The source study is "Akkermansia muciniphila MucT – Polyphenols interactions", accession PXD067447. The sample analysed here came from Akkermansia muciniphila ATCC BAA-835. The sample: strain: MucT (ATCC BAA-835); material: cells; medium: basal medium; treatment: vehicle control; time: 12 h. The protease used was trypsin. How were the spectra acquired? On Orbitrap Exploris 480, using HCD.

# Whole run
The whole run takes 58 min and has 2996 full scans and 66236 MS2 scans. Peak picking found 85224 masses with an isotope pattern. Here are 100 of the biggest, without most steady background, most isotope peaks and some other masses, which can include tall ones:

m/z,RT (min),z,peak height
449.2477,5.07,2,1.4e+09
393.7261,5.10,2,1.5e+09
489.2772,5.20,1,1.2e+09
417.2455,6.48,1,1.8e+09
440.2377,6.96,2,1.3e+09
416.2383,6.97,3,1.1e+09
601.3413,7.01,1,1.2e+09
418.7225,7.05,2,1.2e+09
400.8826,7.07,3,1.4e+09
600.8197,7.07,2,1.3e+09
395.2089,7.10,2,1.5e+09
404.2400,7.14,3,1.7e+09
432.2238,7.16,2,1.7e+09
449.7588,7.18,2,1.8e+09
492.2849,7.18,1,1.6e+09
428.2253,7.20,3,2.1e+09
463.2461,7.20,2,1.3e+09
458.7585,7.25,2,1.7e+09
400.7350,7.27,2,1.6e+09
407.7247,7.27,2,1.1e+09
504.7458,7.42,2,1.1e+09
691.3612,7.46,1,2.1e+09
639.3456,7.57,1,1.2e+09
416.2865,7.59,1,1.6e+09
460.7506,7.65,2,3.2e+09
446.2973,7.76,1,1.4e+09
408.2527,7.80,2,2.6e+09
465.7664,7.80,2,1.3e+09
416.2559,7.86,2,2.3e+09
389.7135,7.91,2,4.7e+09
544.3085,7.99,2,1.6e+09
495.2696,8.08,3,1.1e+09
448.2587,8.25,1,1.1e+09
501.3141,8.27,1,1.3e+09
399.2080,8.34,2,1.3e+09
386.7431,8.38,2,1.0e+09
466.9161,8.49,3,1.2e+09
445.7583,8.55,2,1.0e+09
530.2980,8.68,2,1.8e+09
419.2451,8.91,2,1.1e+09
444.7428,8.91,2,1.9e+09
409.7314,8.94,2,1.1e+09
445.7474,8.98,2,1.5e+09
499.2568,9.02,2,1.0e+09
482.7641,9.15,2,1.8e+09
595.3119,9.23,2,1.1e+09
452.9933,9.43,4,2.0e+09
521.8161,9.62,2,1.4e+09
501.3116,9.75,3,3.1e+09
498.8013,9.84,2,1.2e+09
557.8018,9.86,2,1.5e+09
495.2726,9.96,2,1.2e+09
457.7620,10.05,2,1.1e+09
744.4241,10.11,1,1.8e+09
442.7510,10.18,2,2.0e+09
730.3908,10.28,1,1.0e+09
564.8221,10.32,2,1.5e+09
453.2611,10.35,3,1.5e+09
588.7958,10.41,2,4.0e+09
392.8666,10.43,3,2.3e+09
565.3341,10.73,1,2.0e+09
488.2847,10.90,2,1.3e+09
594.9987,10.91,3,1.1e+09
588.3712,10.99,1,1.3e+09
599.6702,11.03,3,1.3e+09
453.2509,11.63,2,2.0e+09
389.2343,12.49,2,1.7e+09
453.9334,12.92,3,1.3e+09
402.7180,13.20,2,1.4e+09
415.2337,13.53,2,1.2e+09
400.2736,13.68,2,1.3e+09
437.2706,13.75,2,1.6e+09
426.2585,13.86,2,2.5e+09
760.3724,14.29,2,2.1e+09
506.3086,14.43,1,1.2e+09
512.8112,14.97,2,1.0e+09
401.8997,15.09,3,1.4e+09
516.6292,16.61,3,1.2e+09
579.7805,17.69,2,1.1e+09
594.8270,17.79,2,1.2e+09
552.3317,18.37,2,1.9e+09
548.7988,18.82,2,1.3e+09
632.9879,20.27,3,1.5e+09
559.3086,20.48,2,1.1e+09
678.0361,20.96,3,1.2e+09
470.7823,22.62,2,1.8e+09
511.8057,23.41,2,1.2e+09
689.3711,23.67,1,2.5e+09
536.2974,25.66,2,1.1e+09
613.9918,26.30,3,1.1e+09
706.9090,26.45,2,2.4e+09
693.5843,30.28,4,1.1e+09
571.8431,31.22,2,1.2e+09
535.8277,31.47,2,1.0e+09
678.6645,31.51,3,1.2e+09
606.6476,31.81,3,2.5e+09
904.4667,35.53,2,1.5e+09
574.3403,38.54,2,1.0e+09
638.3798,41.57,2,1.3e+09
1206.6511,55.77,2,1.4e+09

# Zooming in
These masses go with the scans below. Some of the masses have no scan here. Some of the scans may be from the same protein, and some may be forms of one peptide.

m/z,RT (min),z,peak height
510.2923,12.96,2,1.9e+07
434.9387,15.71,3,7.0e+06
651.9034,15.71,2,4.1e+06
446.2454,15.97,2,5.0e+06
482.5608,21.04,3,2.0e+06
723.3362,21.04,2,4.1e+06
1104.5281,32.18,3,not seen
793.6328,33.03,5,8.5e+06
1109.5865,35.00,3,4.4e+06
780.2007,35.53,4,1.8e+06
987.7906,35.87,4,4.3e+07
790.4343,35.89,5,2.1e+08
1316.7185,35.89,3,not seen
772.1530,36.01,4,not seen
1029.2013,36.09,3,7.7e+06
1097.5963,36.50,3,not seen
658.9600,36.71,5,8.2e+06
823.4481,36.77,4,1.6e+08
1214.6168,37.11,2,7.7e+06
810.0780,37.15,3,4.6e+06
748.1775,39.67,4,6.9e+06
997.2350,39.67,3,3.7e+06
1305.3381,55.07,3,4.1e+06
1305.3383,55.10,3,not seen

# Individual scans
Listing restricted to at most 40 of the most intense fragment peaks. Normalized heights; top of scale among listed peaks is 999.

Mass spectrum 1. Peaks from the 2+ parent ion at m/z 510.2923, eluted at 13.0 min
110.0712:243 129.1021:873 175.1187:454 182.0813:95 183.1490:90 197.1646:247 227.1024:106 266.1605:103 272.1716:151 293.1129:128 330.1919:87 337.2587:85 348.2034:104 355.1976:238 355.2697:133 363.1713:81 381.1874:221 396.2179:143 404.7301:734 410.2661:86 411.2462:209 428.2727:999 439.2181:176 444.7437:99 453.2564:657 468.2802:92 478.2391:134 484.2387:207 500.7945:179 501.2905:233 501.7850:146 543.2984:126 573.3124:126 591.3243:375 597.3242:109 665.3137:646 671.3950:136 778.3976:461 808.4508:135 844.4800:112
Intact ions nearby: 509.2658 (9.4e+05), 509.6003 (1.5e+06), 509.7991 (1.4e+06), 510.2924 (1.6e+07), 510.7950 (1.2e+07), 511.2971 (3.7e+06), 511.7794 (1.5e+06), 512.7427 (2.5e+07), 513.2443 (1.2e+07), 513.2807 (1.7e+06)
Annotated peaks: 182.08 y1+ +Y; 439.22 y3+ +KE; 665.31 y5+ +PE; 778.40 y6+ +L; 355.27 b3+ +KIL; 293.11 y2-H2O+; 381.19 y6-NH3++; 337.26 b3-H2O+; 411.25 b7-NH3++; 501.29 parent-H2O++; 355.20 internal PEK; 468.28 internal LPEK; 484.24 internal PEKE
Peptide: KILPEKEY
How sure: near certain

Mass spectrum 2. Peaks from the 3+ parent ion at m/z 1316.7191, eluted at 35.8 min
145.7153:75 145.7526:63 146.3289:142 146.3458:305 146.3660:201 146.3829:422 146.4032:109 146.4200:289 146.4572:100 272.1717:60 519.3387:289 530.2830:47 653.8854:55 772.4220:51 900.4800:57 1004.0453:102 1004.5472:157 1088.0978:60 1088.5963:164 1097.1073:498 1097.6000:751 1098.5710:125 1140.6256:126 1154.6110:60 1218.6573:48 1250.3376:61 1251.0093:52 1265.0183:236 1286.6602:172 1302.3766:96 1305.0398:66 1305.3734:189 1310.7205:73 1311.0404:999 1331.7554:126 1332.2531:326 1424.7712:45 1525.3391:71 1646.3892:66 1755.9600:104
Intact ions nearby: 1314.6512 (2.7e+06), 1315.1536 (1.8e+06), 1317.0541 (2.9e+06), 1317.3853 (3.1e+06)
Annotated peaks: 272.17 y2+ +PR; 519.34 y8++; 653.89 y11++ +PGD; 1004.05 y18++; 1097.11 y20++ +SV; 1154.61 y21++ +D; 1218.66 y22++ +K; 1331.76 y24++ +II; 1424.77 y26++ +AD; 530.28 b5+; 772.42 b7+ +KN; 900.48 b8+ +Q; 1286.66 b12+; 1755.96 b16+; 1088.10 y20-H2O++; 1088.60 y20-NH3++; 1310.72 parent-H2O+++; 1311.04 parent-NH3+++; 1004.55 y18++ isotope; 1097.60 y20++ isotope; 1332.25 y24++ isotope
Peptide: VTSLEKNQTVADIIKDSVPSGMSIQPGDRVQLLRPR
How sure: very likely

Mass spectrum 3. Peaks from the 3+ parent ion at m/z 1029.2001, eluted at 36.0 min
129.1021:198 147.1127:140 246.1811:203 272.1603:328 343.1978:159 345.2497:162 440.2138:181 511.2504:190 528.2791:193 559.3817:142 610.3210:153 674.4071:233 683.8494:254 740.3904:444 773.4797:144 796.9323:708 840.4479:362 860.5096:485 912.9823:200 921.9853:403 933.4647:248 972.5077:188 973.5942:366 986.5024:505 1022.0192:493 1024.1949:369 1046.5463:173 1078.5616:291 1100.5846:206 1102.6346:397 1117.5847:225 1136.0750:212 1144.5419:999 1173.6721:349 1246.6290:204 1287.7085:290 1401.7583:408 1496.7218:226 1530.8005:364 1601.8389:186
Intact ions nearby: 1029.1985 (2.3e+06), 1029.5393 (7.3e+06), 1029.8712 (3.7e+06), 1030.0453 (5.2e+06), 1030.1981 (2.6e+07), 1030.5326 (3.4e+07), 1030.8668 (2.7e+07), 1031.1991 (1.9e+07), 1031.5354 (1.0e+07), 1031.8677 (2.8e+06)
Annotated peaks: 1144.54 y11+; 1100.58 b10+; 921.99 b17++; 912.98 b17-H2O++
Peptide: VTSLEKNQTVADIIKDSVPSGMSIQPGDR
How sure: toss-up
Likely interfering peptide: SALANAENNAELSVDTLVVK [z=2] - 147.11 y1+; 246.18 y2+; 272.16 b3+; 343.20 b4+; 345.25 y3+; 528.28 b6+; 559.38 y5+; 674.41 y6+; 773.48 y7+; 860.51 y8+; 973.59 y9+; 1102.63 y10+; 1173.67 y11+; 1287.71 y12+; 1401.76 y13+; 1530.80 y14+; 1601.84 y15+

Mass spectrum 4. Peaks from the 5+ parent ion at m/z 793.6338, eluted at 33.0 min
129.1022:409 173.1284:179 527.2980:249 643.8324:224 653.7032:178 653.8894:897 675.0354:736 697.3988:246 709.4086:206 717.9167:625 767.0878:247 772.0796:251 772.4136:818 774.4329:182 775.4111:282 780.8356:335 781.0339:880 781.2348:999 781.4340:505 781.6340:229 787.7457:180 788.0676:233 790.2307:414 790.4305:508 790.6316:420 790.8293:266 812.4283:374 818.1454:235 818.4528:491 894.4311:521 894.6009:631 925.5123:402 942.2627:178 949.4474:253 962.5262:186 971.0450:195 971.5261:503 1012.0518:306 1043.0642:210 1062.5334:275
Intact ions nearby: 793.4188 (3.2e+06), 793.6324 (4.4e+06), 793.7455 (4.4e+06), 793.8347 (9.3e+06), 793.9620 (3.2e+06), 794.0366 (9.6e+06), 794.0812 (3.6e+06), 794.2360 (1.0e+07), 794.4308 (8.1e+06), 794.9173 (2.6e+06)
Relative to scan 2, this peptide measures about 16.00 Da heavier. The peaks in common include scan 2's b7+ and y11++. Moved by the same mass, divided by the ion's charge: scan 2's y18++ to 1012.05.
Annotated peaks: 653.89 y11++; 717.92 y12++ +Q; 1012.05 y18++; 675.04 y18+++; 775.41 y21+++ +DSV; 772.41 b7+; 643.83 b12++; 971.53 b18++; 709.41 y12-NH3++; 962.53 b18-H2O++; 173.13 a2+; 780.84 parent-CH4SO^5; 790.23 parent-NH3^5; 781.03 parent-CH4SO^5 isotope; 781.23 parent-CH4SO^5 2nd isotope; 781.43 parent-CH4SO^5 3rd isotope; 790.43 parent-NH3^5 isotope; 790.63 parent-NH3^5 2nd isotope; 790.83 parent-NH3^5 3rd isotope
Peptide: VTSLEKNQTVADIIKDSVPSGM(+15.99)SIQPGDRVQLLRPR
How sure: toss-up

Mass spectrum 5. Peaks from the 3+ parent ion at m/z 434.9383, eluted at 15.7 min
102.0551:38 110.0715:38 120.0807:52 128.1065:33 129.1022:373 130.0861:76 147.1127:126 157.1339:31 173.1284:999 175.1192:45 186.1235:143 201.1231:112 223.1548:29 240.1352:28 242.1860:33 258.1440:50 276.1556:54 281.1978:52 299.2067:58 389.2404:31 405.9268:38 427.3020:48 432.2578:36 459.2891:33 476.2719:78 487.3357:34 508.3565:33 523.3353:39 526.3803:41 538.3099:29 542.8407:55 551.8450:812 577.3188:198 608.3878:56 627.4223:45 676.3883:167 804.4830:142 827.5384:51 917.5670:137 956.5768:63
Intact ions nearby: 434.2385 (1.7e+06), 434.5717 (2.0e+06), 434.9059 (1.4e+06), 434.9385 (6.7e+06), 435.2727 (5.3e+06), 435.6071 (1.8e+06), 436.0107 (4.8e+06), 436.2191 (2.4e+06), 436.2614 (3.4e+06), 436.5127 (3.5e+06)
Annotated peaks: 147.11 y1+ +K; 276.16 y2+ +E; 389.24 y3+ +L; 476.27 y4+ +S; 577.32 y5+ +T; 676.39 y6+ +V; 804.48 y7+ +K; 917.57 y8+ +L; 459.29 y8++; 523.34 y9++ +K; 551.85 y10++ +G; 608.39 y11++ +I; 405.93 y11+++; 201.12 b2+ +SI; 258.14 b3+ +G; 627.42 b6+ +KLK; 827.54 b8+ +VT; 129.10 y1-H2O+; 130.09 y1-NH3+; 542.84 y10-H2O++; 240.14 b3-H2O+; 173.13 a2+; 186.12 internal GK; 242.19 internal KL; 299.21 internal IGK; 427.30 internal GKLK; 102.06 E immonium
Peptide: SIGKLKVTSLEK
How sure: near certain

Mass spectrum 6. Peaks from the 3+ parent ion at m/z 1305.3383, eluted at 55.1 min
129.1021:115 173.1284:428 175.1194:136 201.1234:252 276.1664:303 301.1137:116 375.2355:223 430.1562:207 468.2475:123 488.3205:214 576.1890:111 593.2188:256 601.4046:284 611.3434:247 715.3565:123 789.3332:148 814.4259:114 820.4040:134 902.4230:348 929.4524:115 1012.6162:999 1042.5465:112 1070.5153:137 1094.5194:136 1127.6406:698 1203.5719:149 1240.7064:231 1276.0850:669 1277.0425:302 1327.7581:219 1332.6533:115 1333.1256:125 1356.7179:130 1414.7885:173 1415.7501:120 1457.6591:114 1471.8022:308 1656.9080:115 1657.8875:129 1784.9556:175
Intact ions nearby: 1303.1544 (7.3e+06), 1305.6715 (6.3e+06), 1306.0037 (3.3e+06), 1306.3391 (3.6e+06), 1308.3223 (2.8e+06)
Annotated peaks: 175.12 y1+ +R; 276.17 y2+ +T; 375.24 y3+ +V; 488.32 y4+ +L; 601.40 y5+ +L; 1012.62 y9+; 1127.64 y10+ +D; 1327.76 y12+ +SI; 1414.79 y13+ +S; 1471.80 y14+ +G; 1656.91 y16+ +GQ; 1784.96 y18+ +GA; 301.11 b3+ +NGE; 430.16 b4+ +E; 593.22 b5+ +Y; 789.33 b7+ +PV; 902.42 b8+ +L; 576.19 b5-NH3+; 1070.52 b10-H2O+; 173.13 internal LS-CO; 201.12 internal LS; 611.34 internal PVLSVD; 715.36 internal PQWGFV
Peptide: NGEEYPVLSVDPQWGFVVIGAGQGSSIDPNTVLLVTR
How sure: near certain

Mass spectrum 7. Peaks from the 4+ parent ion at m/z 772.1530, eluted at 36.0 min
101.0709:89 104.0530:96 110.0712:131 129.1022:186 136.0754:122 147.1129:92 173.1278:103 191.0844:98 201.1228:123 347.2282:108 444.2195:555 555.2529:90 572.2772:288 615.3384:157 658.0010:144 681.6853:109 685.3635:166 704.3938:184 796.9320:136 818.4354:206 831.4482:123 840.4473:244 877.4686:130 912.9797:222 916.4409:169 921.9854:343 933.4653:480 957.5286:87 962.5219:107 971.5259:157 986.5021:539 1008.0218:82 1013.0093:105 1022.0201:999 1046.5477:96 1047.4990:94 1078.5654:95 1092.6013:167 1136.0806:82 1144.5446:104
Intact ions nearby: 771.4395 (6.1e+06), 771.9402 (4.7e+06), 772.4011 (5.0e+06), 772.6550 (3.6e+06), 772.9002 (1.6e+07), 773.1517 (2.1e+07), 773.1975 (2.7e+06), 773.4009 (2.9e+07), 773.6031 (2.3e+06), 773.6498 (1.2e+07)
Annotated peaks: 444.22 y4+; 572.28 y5+ +Q; 685.36 y6+ +I; 1047.50 y10+; 1144.54 y11+ +P; 933.47 y26+++; 201.12 b2+ +VT; 921.99 b17++; 971.53 b18++ +V; 555.25 y5-NH3+; 912.98 b17-H2O++; 962.52 b18-H2O++; 173.13 a2+; 101.07 Q immonium; 104.05 M immonium
Peptide: VTSLEKNQTVADIIKDSVPSGMSIQPGDR
How sure: very likely
Likely interfering peptide: SMANGLRELKHELLSYEAIDNGNSVTVK [z=4] - 147.11 y1+; 347.23 y3+; 704.39 y7+; 818.44 y8+; 1046.55 y10+

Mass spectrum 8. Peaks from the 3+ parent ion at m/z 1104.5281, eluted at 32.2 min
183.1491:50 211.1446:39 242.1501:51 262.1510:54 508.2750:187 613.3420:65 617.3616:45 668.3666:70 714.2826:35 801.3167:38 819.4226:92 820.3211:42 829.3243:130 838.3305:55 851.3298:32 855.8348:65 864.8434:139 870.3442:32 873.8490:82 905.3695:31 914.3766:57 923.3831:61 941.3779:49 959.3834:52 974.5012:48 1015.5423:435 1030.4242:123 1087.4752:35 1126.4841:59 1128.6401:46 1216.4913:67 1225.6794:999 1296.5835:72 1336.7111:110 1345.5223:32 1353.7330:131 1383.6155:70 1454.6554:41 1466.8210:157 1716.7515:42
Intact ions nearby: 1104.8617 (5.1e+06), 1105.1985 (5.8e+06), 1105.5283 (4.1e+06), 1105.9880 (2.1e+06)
Annotated peaks: 262.15 y2+ +SR; 617.36 y5+ +ELI; 819.42 y7+ +SD; 1015.54 y9+ +PV; 508.28 y9++; 1225.68 y11+ +PL; 613.34 y11++; 1353.73 y12+ +Q; 1466.82 y13+ +L; 714.28 b6+; 801.32 b7+ +S; 959.38 b9+ +SA; 1030.42 b10+ +A; 1216.49 b12+ +GE; 1345.52 b13+ +E; 838.33 b17++; 873.85 b18++ +A; 923.38 b19++ +V; 1336.71 y12-NH3+; 668.37 y12-H2O++; 870.34 b8-H2O+; 941.38 b9-H2O+; 829.32 b17-H2O++; 864.84 b18-H2O++; 914.38 b19-H2O++; 183.15 internal PL-CO; 211.14 internal PL; 242.15 internal LQ
Peptide: MNHETTSSAAGEEDGGTAVLQPLPVSDELISR
How sure: near certain

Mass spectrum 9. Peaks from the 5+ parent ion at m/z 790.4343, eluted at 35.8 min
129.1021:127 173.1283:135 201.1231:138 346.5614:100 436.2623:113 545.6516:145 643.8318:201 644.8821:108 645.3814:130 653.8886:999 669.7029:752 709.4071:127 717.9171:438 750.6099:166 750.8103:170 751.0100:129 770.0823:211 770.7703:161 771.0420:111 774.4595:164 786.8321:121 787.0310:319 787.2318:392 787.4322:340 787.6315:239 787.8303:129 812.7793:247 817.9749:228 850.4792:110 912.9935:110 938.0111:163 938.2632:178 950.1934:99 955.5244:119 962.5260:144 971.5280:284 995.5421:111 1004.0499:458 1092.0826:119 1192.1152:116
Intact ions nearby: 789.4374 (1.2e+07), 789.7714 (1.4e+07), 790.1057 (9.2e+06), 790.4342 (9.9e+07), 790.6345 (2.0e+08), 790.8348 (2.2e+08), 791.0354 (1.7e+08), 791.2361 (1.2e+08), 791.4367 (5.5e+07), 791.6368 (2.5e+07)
Annotated peaks: 346.56 y8+++; 653.89 y11++ +PGD; 436.26 y11+++; 717.92 y12++ +Q; 774.46 y13++ +I; 817.97 y14++ +S; 545.65 y14+++; 955.52 y17++ +SGM; 1004.05 y18++ +P; 669.70 y18+++; 770.08 y21+++ +DSV; 812.78 y22+++ +K; 850.48 y23+++ +I; 950.19 y26+++ +ADI; 201.12 b2+ +VT; 643.83 b12++; 971.53 b18++; 1092.08 b21++ +PSG; 644.88 y11-H2O++; 645.38 y11-NH3++; 709.41 y12-NH3++; 995.54 y18-NH3++; 912.99 b17-H2O++; 962.53 b18-H2O++; 1192.12 b23-H2O++; 173.13 a2+; 786.83 parent-H2O^5; 787.03 parent-NH3^5; 787.23 parent-NH3^5 isotope; 787.43 parent-NH3^5 2nd isotope; 787.63 parent-NH3^5 3rd isotope
Peptide: VTSLEKNQTVADIIKDSVPSGMSIQPGDRVQLLRPR
How sure: very likely

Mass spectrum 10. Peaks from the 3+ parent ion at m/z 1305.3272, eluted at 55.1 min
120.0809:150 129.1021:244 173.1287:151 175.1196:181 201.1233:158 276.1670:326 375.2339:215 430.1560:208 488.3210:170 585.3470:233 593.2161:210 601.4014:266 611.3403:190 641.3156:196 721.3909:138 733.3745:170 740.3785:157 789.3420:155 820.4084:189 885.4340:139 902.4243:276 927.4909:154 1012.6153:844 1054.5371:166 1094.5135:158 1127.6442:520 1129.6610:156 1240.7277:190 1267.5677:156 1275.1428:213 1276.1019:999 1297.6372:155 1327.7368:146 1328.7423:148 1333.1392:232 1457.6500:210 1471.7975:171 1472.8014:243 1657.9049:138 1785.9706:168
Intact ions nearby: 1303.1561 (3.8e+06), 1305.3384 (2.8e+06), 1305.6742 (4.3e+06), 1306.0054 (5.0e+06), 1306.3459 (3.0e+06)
Same precursor as scan 6 and at about the same time. Recurring here: scan 6's y2+, y3+, y4+, y5+, y9+, y10+, y12+ and y14+.
Annotated peaks: 175.12 y1+ +R; 276.17 y2+ +T; 375.23 y3+ +V; 488.32 y4+ +L; 601.40 y5+ +L; 1012.62 y9+; 1127.64 y10+ +D; 1240.73 y11+ +I; 1327.74 y12+ +S; 1471.80 y14+ +GS; 430.16 b4+; 593.22 b5+ +Y; 789.34 b7+ +PV; 902.42 b8+ +L; 173.13 internal LS-CO; 201.12 internal LS; 611.34 internal PVLSVD; 120.08 F immonium; 1328.74 y12+ isotope; 1472.80 y14+ isotope
Peptide: NGEEYPVLSVDPQWGFVVIGAGQGSSIDPNTVLLVTR
How sure: very likely

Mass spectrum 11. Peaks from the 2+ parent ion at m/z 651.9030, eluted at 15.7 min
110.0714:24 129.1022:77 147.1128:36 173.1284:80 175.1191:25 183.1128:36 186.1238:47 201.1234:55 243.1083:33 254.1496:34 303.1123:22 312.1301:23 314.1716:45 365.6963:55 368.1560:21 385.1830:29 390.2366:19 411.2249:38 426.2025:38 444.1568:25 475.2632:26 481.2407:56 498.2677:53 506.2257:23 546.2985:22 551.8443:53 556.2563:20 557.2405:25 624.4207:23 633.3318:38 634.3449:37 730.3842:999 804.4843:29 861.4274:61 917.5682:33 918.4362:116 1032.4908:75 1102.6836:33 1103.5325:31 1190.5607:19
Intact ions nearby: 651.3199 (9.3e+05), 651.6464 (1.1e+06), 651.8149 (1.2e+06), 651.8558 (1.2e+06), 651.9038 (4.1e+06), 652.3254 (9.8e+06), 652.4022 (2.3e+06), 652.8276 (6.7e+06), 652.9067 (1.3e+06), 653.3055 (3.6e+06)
Same neutral mass as scan 5, at another charge and at about the same time. Shared peaks include scan 5's b2+, y1+, y7+, y8+ and y10++.
Annotated peaks: 147.11 y1+ +K; 804.48 y7+; 917.57 y8+ +L; 1102.68 y10+ +GK; 551.84 y10++; 201.12 b2+ +SI; 129.10 y1-H2O+; 183.11 b2-H2O+; 173.13 a2+
Peptide: SIGKLKVTSLEK
How sure: very likely
Likely interfering peptide: LSANGMPSASAAAR [z=2] - 175.12 y1+; 475.26 y5+; 546.30 y6+; 633.33 y7+; 730.38 y8+; 861.43 y9+; 1032.49 y11+; 1103.53 y12+; 1190.56 y13+

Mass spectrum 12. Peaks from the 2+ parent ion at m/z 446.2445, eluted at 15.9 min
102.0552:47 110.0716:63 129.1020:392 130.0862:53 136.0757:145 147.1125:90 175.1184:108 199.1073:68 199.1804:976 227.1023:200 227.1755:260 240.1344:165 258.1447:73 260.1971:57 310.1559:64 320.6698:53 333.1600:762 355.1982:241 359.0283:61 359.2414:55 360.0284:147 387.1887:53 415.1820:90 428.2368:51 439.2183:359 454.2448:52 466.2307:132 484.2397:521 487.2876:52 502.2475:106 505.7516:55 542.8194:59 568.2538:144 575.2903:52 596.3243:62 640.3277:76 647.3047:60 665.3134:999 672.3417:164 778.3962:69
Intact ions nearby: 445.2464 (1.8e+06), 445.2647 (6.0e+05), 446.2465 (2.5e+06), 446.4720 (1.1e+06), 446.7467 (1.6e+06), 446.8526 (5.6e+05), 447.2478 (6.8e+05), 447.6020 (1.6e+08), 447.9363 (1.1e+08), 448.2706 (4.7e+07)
Relative to scan 1, the neutral mass is about 128.10 Da lighter. Recurring here: that scan's y3+, y5+ and y6+. Moved by the same mass: that scan's b3+ to 227.18 (b2+ here).
Annotated peaks: 439.22 y3+ +KEY; 665.31 y5+ +PE; 333.16 y5++; 778.40 y6+ +L; 227.18 b2+ +IL; 647.30 y5-H2O+; 199.18 a2+; 199.11 internal PE-CO; 227.10 internal PE; 240.13 internal EK-H2O; 258.14 internal EK; 355.20 internal PEK; 387.19 internal EKE; 484.24 internal PEKE; 102.06 E immonium; 136.08 Y immonium
Peptide: ILPEKEY
How sure: very likely

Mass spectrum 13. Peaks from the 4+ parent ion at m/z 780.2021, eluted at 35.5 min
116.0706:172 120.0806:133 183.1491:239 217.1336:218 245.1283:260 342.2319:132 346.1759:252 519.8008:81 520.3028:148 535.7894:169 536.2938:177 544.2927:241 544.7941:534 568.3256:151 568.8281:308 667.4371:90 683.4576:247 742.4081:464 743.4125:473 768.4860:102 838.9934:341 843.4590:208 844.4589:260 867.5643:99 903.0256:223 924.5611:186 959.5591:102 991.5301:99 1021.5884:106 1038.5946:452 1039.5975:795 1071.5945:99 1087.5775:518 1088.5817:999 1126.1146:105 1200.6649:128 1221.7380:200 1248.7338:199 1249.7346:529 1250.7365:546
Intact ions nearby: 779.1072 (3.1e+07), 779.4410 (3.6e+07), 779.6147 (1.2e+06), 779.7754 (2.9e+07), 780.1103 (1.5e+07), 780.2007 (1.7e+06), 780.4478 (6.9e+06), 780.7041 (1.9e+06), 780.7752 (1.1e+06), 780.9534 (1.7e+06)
Annotated peaks: 683.46 y6+; 342.23 y6++; 838.99 y16++; 903.03 y17++ +Q; 959.56 y18++ +L; 924.56 b8+; 1200.66 b10+ +FE; 1126.11 b20++; 120.08 F immonium
Peptide: ELLRTPTLFELQGGDERVPVIAPAVIRK
How sure: toss-up
Likely interfering peptide: LRPVTVTVGDPIPFTPAELNAK [z=3] - 742.41 y7+; 843.46 y8+; 1038.59 b10+; 1087.58 y10+; 1248.73 b12+

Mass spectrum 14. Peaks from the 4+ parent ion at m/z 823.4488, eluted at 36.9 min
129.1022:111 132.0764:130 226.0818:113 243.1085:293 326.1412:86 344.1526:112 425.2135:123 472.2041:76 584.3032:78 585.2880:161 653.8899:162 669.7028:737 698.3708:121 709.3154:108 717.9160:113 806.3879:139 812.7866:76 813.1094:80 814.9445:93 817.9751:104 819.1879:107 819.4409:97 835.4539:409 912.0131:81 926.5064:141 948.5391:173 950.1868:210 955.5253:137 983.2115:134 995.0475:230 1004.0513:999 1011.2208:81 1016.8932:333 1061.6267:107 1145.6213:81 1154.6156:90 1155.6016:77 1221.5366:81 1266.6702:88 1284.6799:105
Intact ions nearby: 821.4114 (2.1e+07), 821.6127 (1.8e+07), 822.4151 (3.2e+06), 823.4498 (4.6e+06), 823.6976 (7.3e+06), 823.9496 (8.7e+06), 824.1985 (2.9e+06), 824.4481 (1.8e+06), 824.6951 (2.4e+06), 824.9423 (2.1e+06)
Relative to scan 9, the neutral mass is about 657.37 Da lighter. Recurring here: scan 9's y11++, y12++, y14++, y17++, y18++, y18+++ and y26+++.
Annotated peaks: 653.89 y11++; 717.92 y12++ +Q; 817.98 y14++ +SI; 912.01 y16++ +GM; 955.53 y17++ +S; 1004.05 y18++ +P; 669.70 y18+++; 1154.62 y21++ +DSV; 926.51 y25+++; 950.19 y26+++ +A; 983.21 y27+++ +V; 1016.89 y28+++ +T; 243.11 b2+ +NQ; 344.15 b3+ +T; 1284.68 b12+; 995.05 y18-H2O++; 226.08 b2-NH3+; 425.21 b4-H2O+; 584.30 b11-H2O++; 1266.67 b12-H2O+; 819.19 parent-NH3++++; 819.44 parent-NH3++++ isotope
Peptide: NQTVADIIKDSVPSGMSIQPGDRVQLLRPR
How sure: very likely

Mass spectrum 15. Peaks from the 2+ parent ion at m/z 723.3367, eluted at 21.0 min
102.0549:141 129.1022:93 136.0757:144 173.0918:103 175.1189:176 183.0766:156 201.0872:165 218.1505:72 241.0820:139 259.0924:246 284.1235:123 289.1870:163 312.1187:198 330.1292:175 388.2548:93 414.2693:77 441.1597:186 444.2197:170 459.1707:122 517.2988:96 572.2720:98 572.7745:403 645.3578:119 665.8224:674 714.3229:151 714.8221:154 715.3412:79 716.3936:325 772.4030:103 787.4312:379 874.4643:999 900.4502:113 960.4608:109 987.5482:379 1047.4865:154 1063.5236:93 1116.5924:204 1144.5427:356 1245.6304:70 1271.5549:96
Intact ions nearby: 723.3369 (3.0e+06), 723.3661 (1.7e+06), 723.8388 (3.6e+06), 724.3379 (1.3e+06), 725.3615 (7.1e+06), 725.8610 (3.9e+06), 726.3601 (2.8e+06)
Relative to scan 7, this peptide measures about 1639.92 Da lighter. Shared peaks include that scan's y4+, y5+, y10+ and y11+.
Annotated peaks: 175.12 y1+ +R; 444.22 y4+ +PGD; 572.27 y5+ +Q; 772.40 y7+ +SI; 960.46 y9+ +GM; 1047.49 y10+ +S; 1144.54 y11+ +P; 572.77 y11++; 665.82 y13++ +SV; 1271.55 b13+; 284.12 b3-H2O+; 714.82 parent-NH3++
Peptide: DSVPSGMSIQPGDR
How sure: near certain
Likely interfering peptide: EAEELSAAQEVAAK [z=2] - 201.09 b2+; 218.15 y2+; 289.19 y3+; 330.13 b3+; 388.25 y4+; 459.17 b4+; 517.30 y5+; 645.36 y6+; 716.39 y7+; 787.43 y8+; 874.46 y9+; 987.55 y10+; 1116.59 y11+; 1245.63 y12+

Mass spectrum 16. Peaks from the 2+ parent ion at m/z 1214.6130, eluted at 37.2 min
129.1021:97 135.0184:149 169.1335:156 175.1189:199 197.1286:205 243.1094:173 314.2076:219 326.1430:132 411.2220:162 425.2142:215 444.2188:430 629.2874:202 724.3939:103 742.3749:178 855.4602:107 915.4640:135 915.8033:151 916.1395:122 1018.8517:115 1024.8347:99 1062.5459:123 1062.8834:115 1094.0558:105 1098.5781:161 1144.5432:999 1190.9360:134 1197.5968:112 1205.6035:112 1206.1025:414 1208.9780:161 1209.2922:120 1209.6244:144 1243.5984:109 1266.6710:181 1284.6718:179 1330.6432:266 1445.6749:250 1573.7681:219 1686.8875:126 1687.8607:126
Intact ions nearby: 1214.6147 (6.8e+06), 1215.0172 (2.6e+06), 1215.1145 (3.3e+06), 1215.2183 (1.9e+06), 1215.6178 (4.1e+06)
Compared with scan 15, the neutral mass is about 982.55 Da heavier. Recurring here: that scan's y1+, y4+ and y11+.
Annotated peaks: 175.12 y1+ +R; 444.22 y4+ +PGD; 1144.54 y11+; 1243.60 y12+ +V; 1330.64 y13+ +S; 1445.67 y14+ +D; 1573.77 y15+ +K; 243.11 b2+ +NQ; 629.29 b6+; 742.37 b7+ +I; 855.46 b8+ +I; 1098.58 b10+ +KD; 1284.67 b12+ +SV; 326.14 b3-H2O+; 425.21 b4-H2O+; 1266.67 b12-H2O+; 1205.60 parent-H2O++; 1206.10 parent-NH3++; 169.13 internal VP-CO; 197.13 internal VP
Peptide: NQTVADIIKDSVPSGMSIQPGDR
How sure: very likely

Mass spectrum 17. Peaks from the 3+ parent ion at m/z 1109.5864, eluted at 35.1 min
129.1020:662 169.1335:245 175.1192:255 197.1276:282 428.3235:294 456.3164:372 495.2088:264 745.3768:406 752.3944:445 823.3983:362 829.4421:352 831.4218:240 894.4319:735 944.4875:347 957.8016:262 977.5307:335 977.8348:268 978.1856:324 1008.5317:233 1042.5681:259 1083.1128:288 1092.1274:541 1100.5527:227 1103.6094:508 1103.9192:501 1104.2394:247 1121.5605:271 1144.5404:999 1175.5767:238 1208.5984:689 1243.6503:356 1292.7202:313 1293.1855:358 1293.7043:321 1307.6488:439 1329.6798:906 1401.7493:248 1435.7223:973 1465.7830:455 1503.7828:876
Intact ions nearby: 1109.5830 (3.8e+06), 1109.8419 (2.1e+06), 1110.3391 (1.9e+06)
Against scan 7, this peptide measures about 241.15 Da heavier. Shared peaks include that scan's y11+. Shifted by that mass, divided by the ion's charge: scan 7's b17++ to 1042.57 (b19++ here), b18++ to 1092.13 (b20++ here).
Annotated peaks: 175.12 y1+ +R; 1144.54 y11+; 1042.57 b19++; 1092.13 b20++ +V; 1083.11 b20-H2O++; 1103.61 parent-H2O+++; 1103.92 parent-NH3+++
Peptide: LKVTSLEKNQTVADIIKDSVPSGMSIQPGDR
How sure: toss-up
Runners-up: KITIPDPNNIGPMTTWPPRKPGAIYMGGFR as its M+1 isotope (long shot)
More than one sequence is compatible with the scan.

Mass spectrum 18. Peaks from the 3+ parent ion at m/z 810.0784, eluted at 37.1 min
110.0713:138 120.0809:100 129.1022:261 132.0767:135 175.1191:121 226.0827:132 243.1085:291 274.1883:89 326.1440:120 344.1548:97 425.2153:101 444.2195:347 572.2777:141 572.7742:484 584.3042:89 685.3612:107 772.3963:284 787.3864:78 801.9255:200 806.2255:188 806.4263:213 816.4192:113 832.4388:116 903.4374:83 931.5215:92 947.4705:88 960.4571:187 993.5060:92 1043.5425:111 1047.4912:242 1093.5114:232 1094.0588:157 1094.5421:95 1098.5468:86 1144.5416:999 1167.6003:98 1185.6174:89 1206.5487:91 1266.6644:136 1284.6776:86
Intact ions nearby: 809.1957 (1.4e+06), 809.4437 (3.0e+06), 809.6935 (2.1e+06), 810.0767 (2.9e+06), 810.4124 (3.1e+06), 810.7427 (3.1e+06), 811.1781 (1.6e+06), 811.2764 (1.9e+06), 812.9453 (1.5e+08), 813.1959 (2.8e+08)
Same neutral mass as scan 16, at another charge and at about the same time. The peaks in common include that scan's b2+, b12+, y1+, y4+ and y11+.
Annotated peaks: 175.12 y1+ +R; 444.22 y4+ +PGD; 572.28 y5+ +Q; 685.36 y6+ +I; 772.40 y7+ +S; 903.44 y8+ +M; 960.46 y9+ +G; 1047.49 y10+ +S; 1144.54 y11+ +P; 572.77 y11++; 787.39 y15++; 993.51 y19++; 243.11 b2+ +NQ; 344.15 b3+ +T; 1185.62 b11+; 1284.68 b12+ +V; 226.08 b2-NH3+; 326.14 b3-H2O+; 425.22 b4-H2O+; 1167.60 b11-H2O+; 584.30 b11-H2O++; 1266.66 b12-H2O+
Peptide: NQTVADIIKDSVPSGMSIQPGDR
How sure: near certain

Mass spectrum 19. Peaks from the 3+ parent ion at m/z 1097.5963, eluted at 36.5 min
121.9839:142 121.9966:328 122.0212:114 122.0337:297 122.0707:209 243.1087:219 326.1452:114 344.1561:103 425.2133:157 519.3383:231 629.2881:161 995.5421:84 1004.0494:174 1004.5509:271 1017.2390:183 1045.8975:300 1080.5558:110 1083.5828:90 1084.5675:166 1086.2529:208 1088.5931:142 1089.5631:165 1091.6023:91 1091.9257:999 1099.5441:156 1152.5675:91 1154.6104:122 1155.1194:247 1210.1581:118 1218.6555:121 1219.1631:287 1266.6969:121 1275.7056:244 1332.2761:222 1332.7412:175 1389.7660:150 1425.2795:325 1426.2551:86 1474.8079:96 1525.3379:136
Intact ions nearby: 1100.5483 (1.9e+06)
The same neutral mass as scan 14, in a different charge state and at about the same time. Recurring here: scan 14's b2+, b3+, y18++ and y21++.
Annotated peaks: 519.34 y8++; 1004.05 y18++; 1154.61 y21++ +DSV; 1218.66 y22++ +K; 243.11 b2+ +NQ; 344.16 b3+ +T; 629.29 b6+ +VAD; 995.54 y18-NH3++; 1088.59 y20-NH3++; 1266.70 y23-NH3++; 326.15 b3-H2O+; 425.21 b4-H2O+; 1091.93 parent-NH3+++; 1004.55 y18++ isotope; 1155.12 y21++ isotope; 1219.16 y22++ isotope
Peptide: NQTVADIIKDSVPSGMSIQPGDRVQLLRPR
How sure: toss-up

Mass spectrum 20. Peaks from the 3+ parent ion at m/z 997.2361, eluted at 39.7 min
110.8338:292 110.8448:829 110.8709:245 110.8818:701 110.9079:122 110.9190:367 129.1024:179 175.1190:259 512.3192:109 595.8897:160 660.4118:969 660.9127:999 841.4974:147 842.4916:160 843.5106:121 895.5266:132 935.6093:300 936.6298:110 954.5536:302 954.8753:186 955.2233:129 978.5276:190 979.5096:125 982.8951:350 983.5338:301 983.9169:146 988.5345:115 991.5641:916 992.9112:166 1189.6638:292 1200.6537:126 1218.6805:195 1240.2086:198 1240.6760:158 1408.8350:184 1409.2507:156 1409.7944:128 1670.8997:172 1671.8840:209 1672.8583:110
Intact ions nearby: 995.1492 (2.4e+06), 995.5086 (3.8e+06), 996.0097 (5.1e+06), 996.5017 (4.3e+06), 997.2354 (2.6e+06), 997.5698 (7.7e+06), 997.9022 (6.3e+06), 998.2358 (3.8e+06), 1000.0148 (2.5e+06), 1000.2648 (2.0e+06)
Annotated peaks: 175.12 y1+ +R; 935.61 y9+; 595.89 y11++ +RV; 660.41 y12++ +E; 895.53 y17++; 512.32 b4+; 1200.65 b10+; 1670.90 b15+; 978.53 b17++ +ER; 991.56 parent-NH3+++; 660.91 y12++ isotope
Peptide: ELLRTPTLFELQGGDERVPVIAPAVIR
How sure: very likely

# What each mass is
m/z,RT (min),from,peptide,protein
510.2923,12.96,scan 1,KILPEKEY,Uncharacterized protein (B2UN49)
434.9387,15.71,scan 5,SIGKLKVTSLEK,Uncharacterized protein (B2URH0)
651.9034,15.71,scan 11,SIGKLKVTSLEK,Uncharacterized protein (B2URH0)
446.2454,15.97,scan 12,ILPEKEY,Uncharacterized protein (B2UN49)
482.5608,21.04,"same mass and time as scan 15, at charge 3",DSVPSGMSIQPGDR,Uncharacterized protein (B2URH0)
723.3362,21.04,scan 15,DSVPSGMSIQPGDR,Uncharacterized protein (B2URH0)
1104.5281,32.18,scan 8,MNHETTSSAAGEEDGGTAVLQPLPVSDELISR,Uncharacterized protein (B2UN49)
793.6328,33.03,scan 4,VTSLEKNQTVADIIKDSVPSGM(+15.99)SIQPGDRVQLLRPR (uncertain),"Uncharacterized protein (B2URH0), if the peptide is right"
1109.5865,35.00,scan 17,LKVTSLEKNQTVADIIKDSVPSGMSIQPGDR (uncertain),"Uncharacterized protein (B2URH0), if the peptide is right"
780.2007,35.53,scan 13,ELLRTPTLFELQGGDERVPVIAPAVIRK (uncertain),"Uncharacterized protein (B2UN49), if the peptide is right"
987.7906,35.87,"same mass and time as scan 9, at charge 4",VTSLEKNQTVADIIKDSVPSGMSIQPGDRVQLLRPR,Uncharacterized protein (B2URH0)
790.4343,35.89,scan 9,VTSLEKNQTVADIIKDSVPSGMSIQPGDRVQLLRPR,Uncharacterized protein (B2URH0)
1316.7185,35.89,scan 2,VTSLEKNQTVADIIKDSVPSGMSIQPGDRVQLLRPR,Uncharacterized protein (B2URH0)
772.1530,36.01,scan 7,VTSLEKNQTVADIIKDSVPSGMSIQPGDR,Uncharacterized protein (B2URH0)
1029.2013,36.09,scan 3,VTSLEKNQTVADIIKDSVPSGMSIQPGDR (uncertain),"Uncharacterized protein (B2URH0), if the peptide is right"
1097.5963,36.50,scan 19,NQTVADIIKDSVPSGMSIQPGDRVQLLRPR (uncertain),"Uncharacterized protein (B2URH0), if the peptide is right"
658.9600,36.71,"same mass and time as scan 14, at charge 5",NQTVADIIKDSVPSGMSIQPGDRVQLLRPR,Uncharacterized protein (B2URH0)
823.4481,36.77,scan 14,NQTVADIIKDSVPSGMSIQPGDRVQLLRPR,Uncharacterized protein (B2URH0)
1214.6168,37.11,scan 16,NQTVADIIKDSVPSGMSIQPGDR,Uncharacterized protein (B2URH0)
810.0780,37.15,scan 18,NQTVADIIKDSVPSGMSIQPGDR,Uncharacterized protein (B2URH0)
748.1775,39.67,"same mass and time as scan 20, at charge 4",ELLRTPTLFELQGGDERVPVIAPAVIR,Uncharacterized protein (B2UN49)
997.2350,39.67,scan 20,ELLRTPTLFELQGGDERVPVIAPAVIR,Uncharacterized protein (B2UN49)
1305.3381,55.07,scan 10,NGEEYPVLSVDPQWGFVVIGAGQGSSIDPNTVLLVTR,Uncharacterized protein (B2URH0)
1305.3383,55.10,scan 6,NGEEYPVLSVDPQWGFVVIGAGQGSSIDPNTVLLVTR,Uncharacterized protein (B2URH0)

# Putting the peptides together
- Scans 1, 8, 12 and 20: 4 peptides of Uncharacterized protein (Amuc_1843, B2UN49). These scans cover residues 1-32 and 189-223 of its 223 residues. Scan 13 may belong here too.
- Scans 2, 5, 6, 7, 9, 10, 11, 14, 15, 16 and 18: 7 peptides of Uncharacterized protein (Amuc_1230, B2URH0). These scans cover residues 186-222 and 226-267 of its 271 residues. Scans 3, 4, 17 and 19 may belong here too.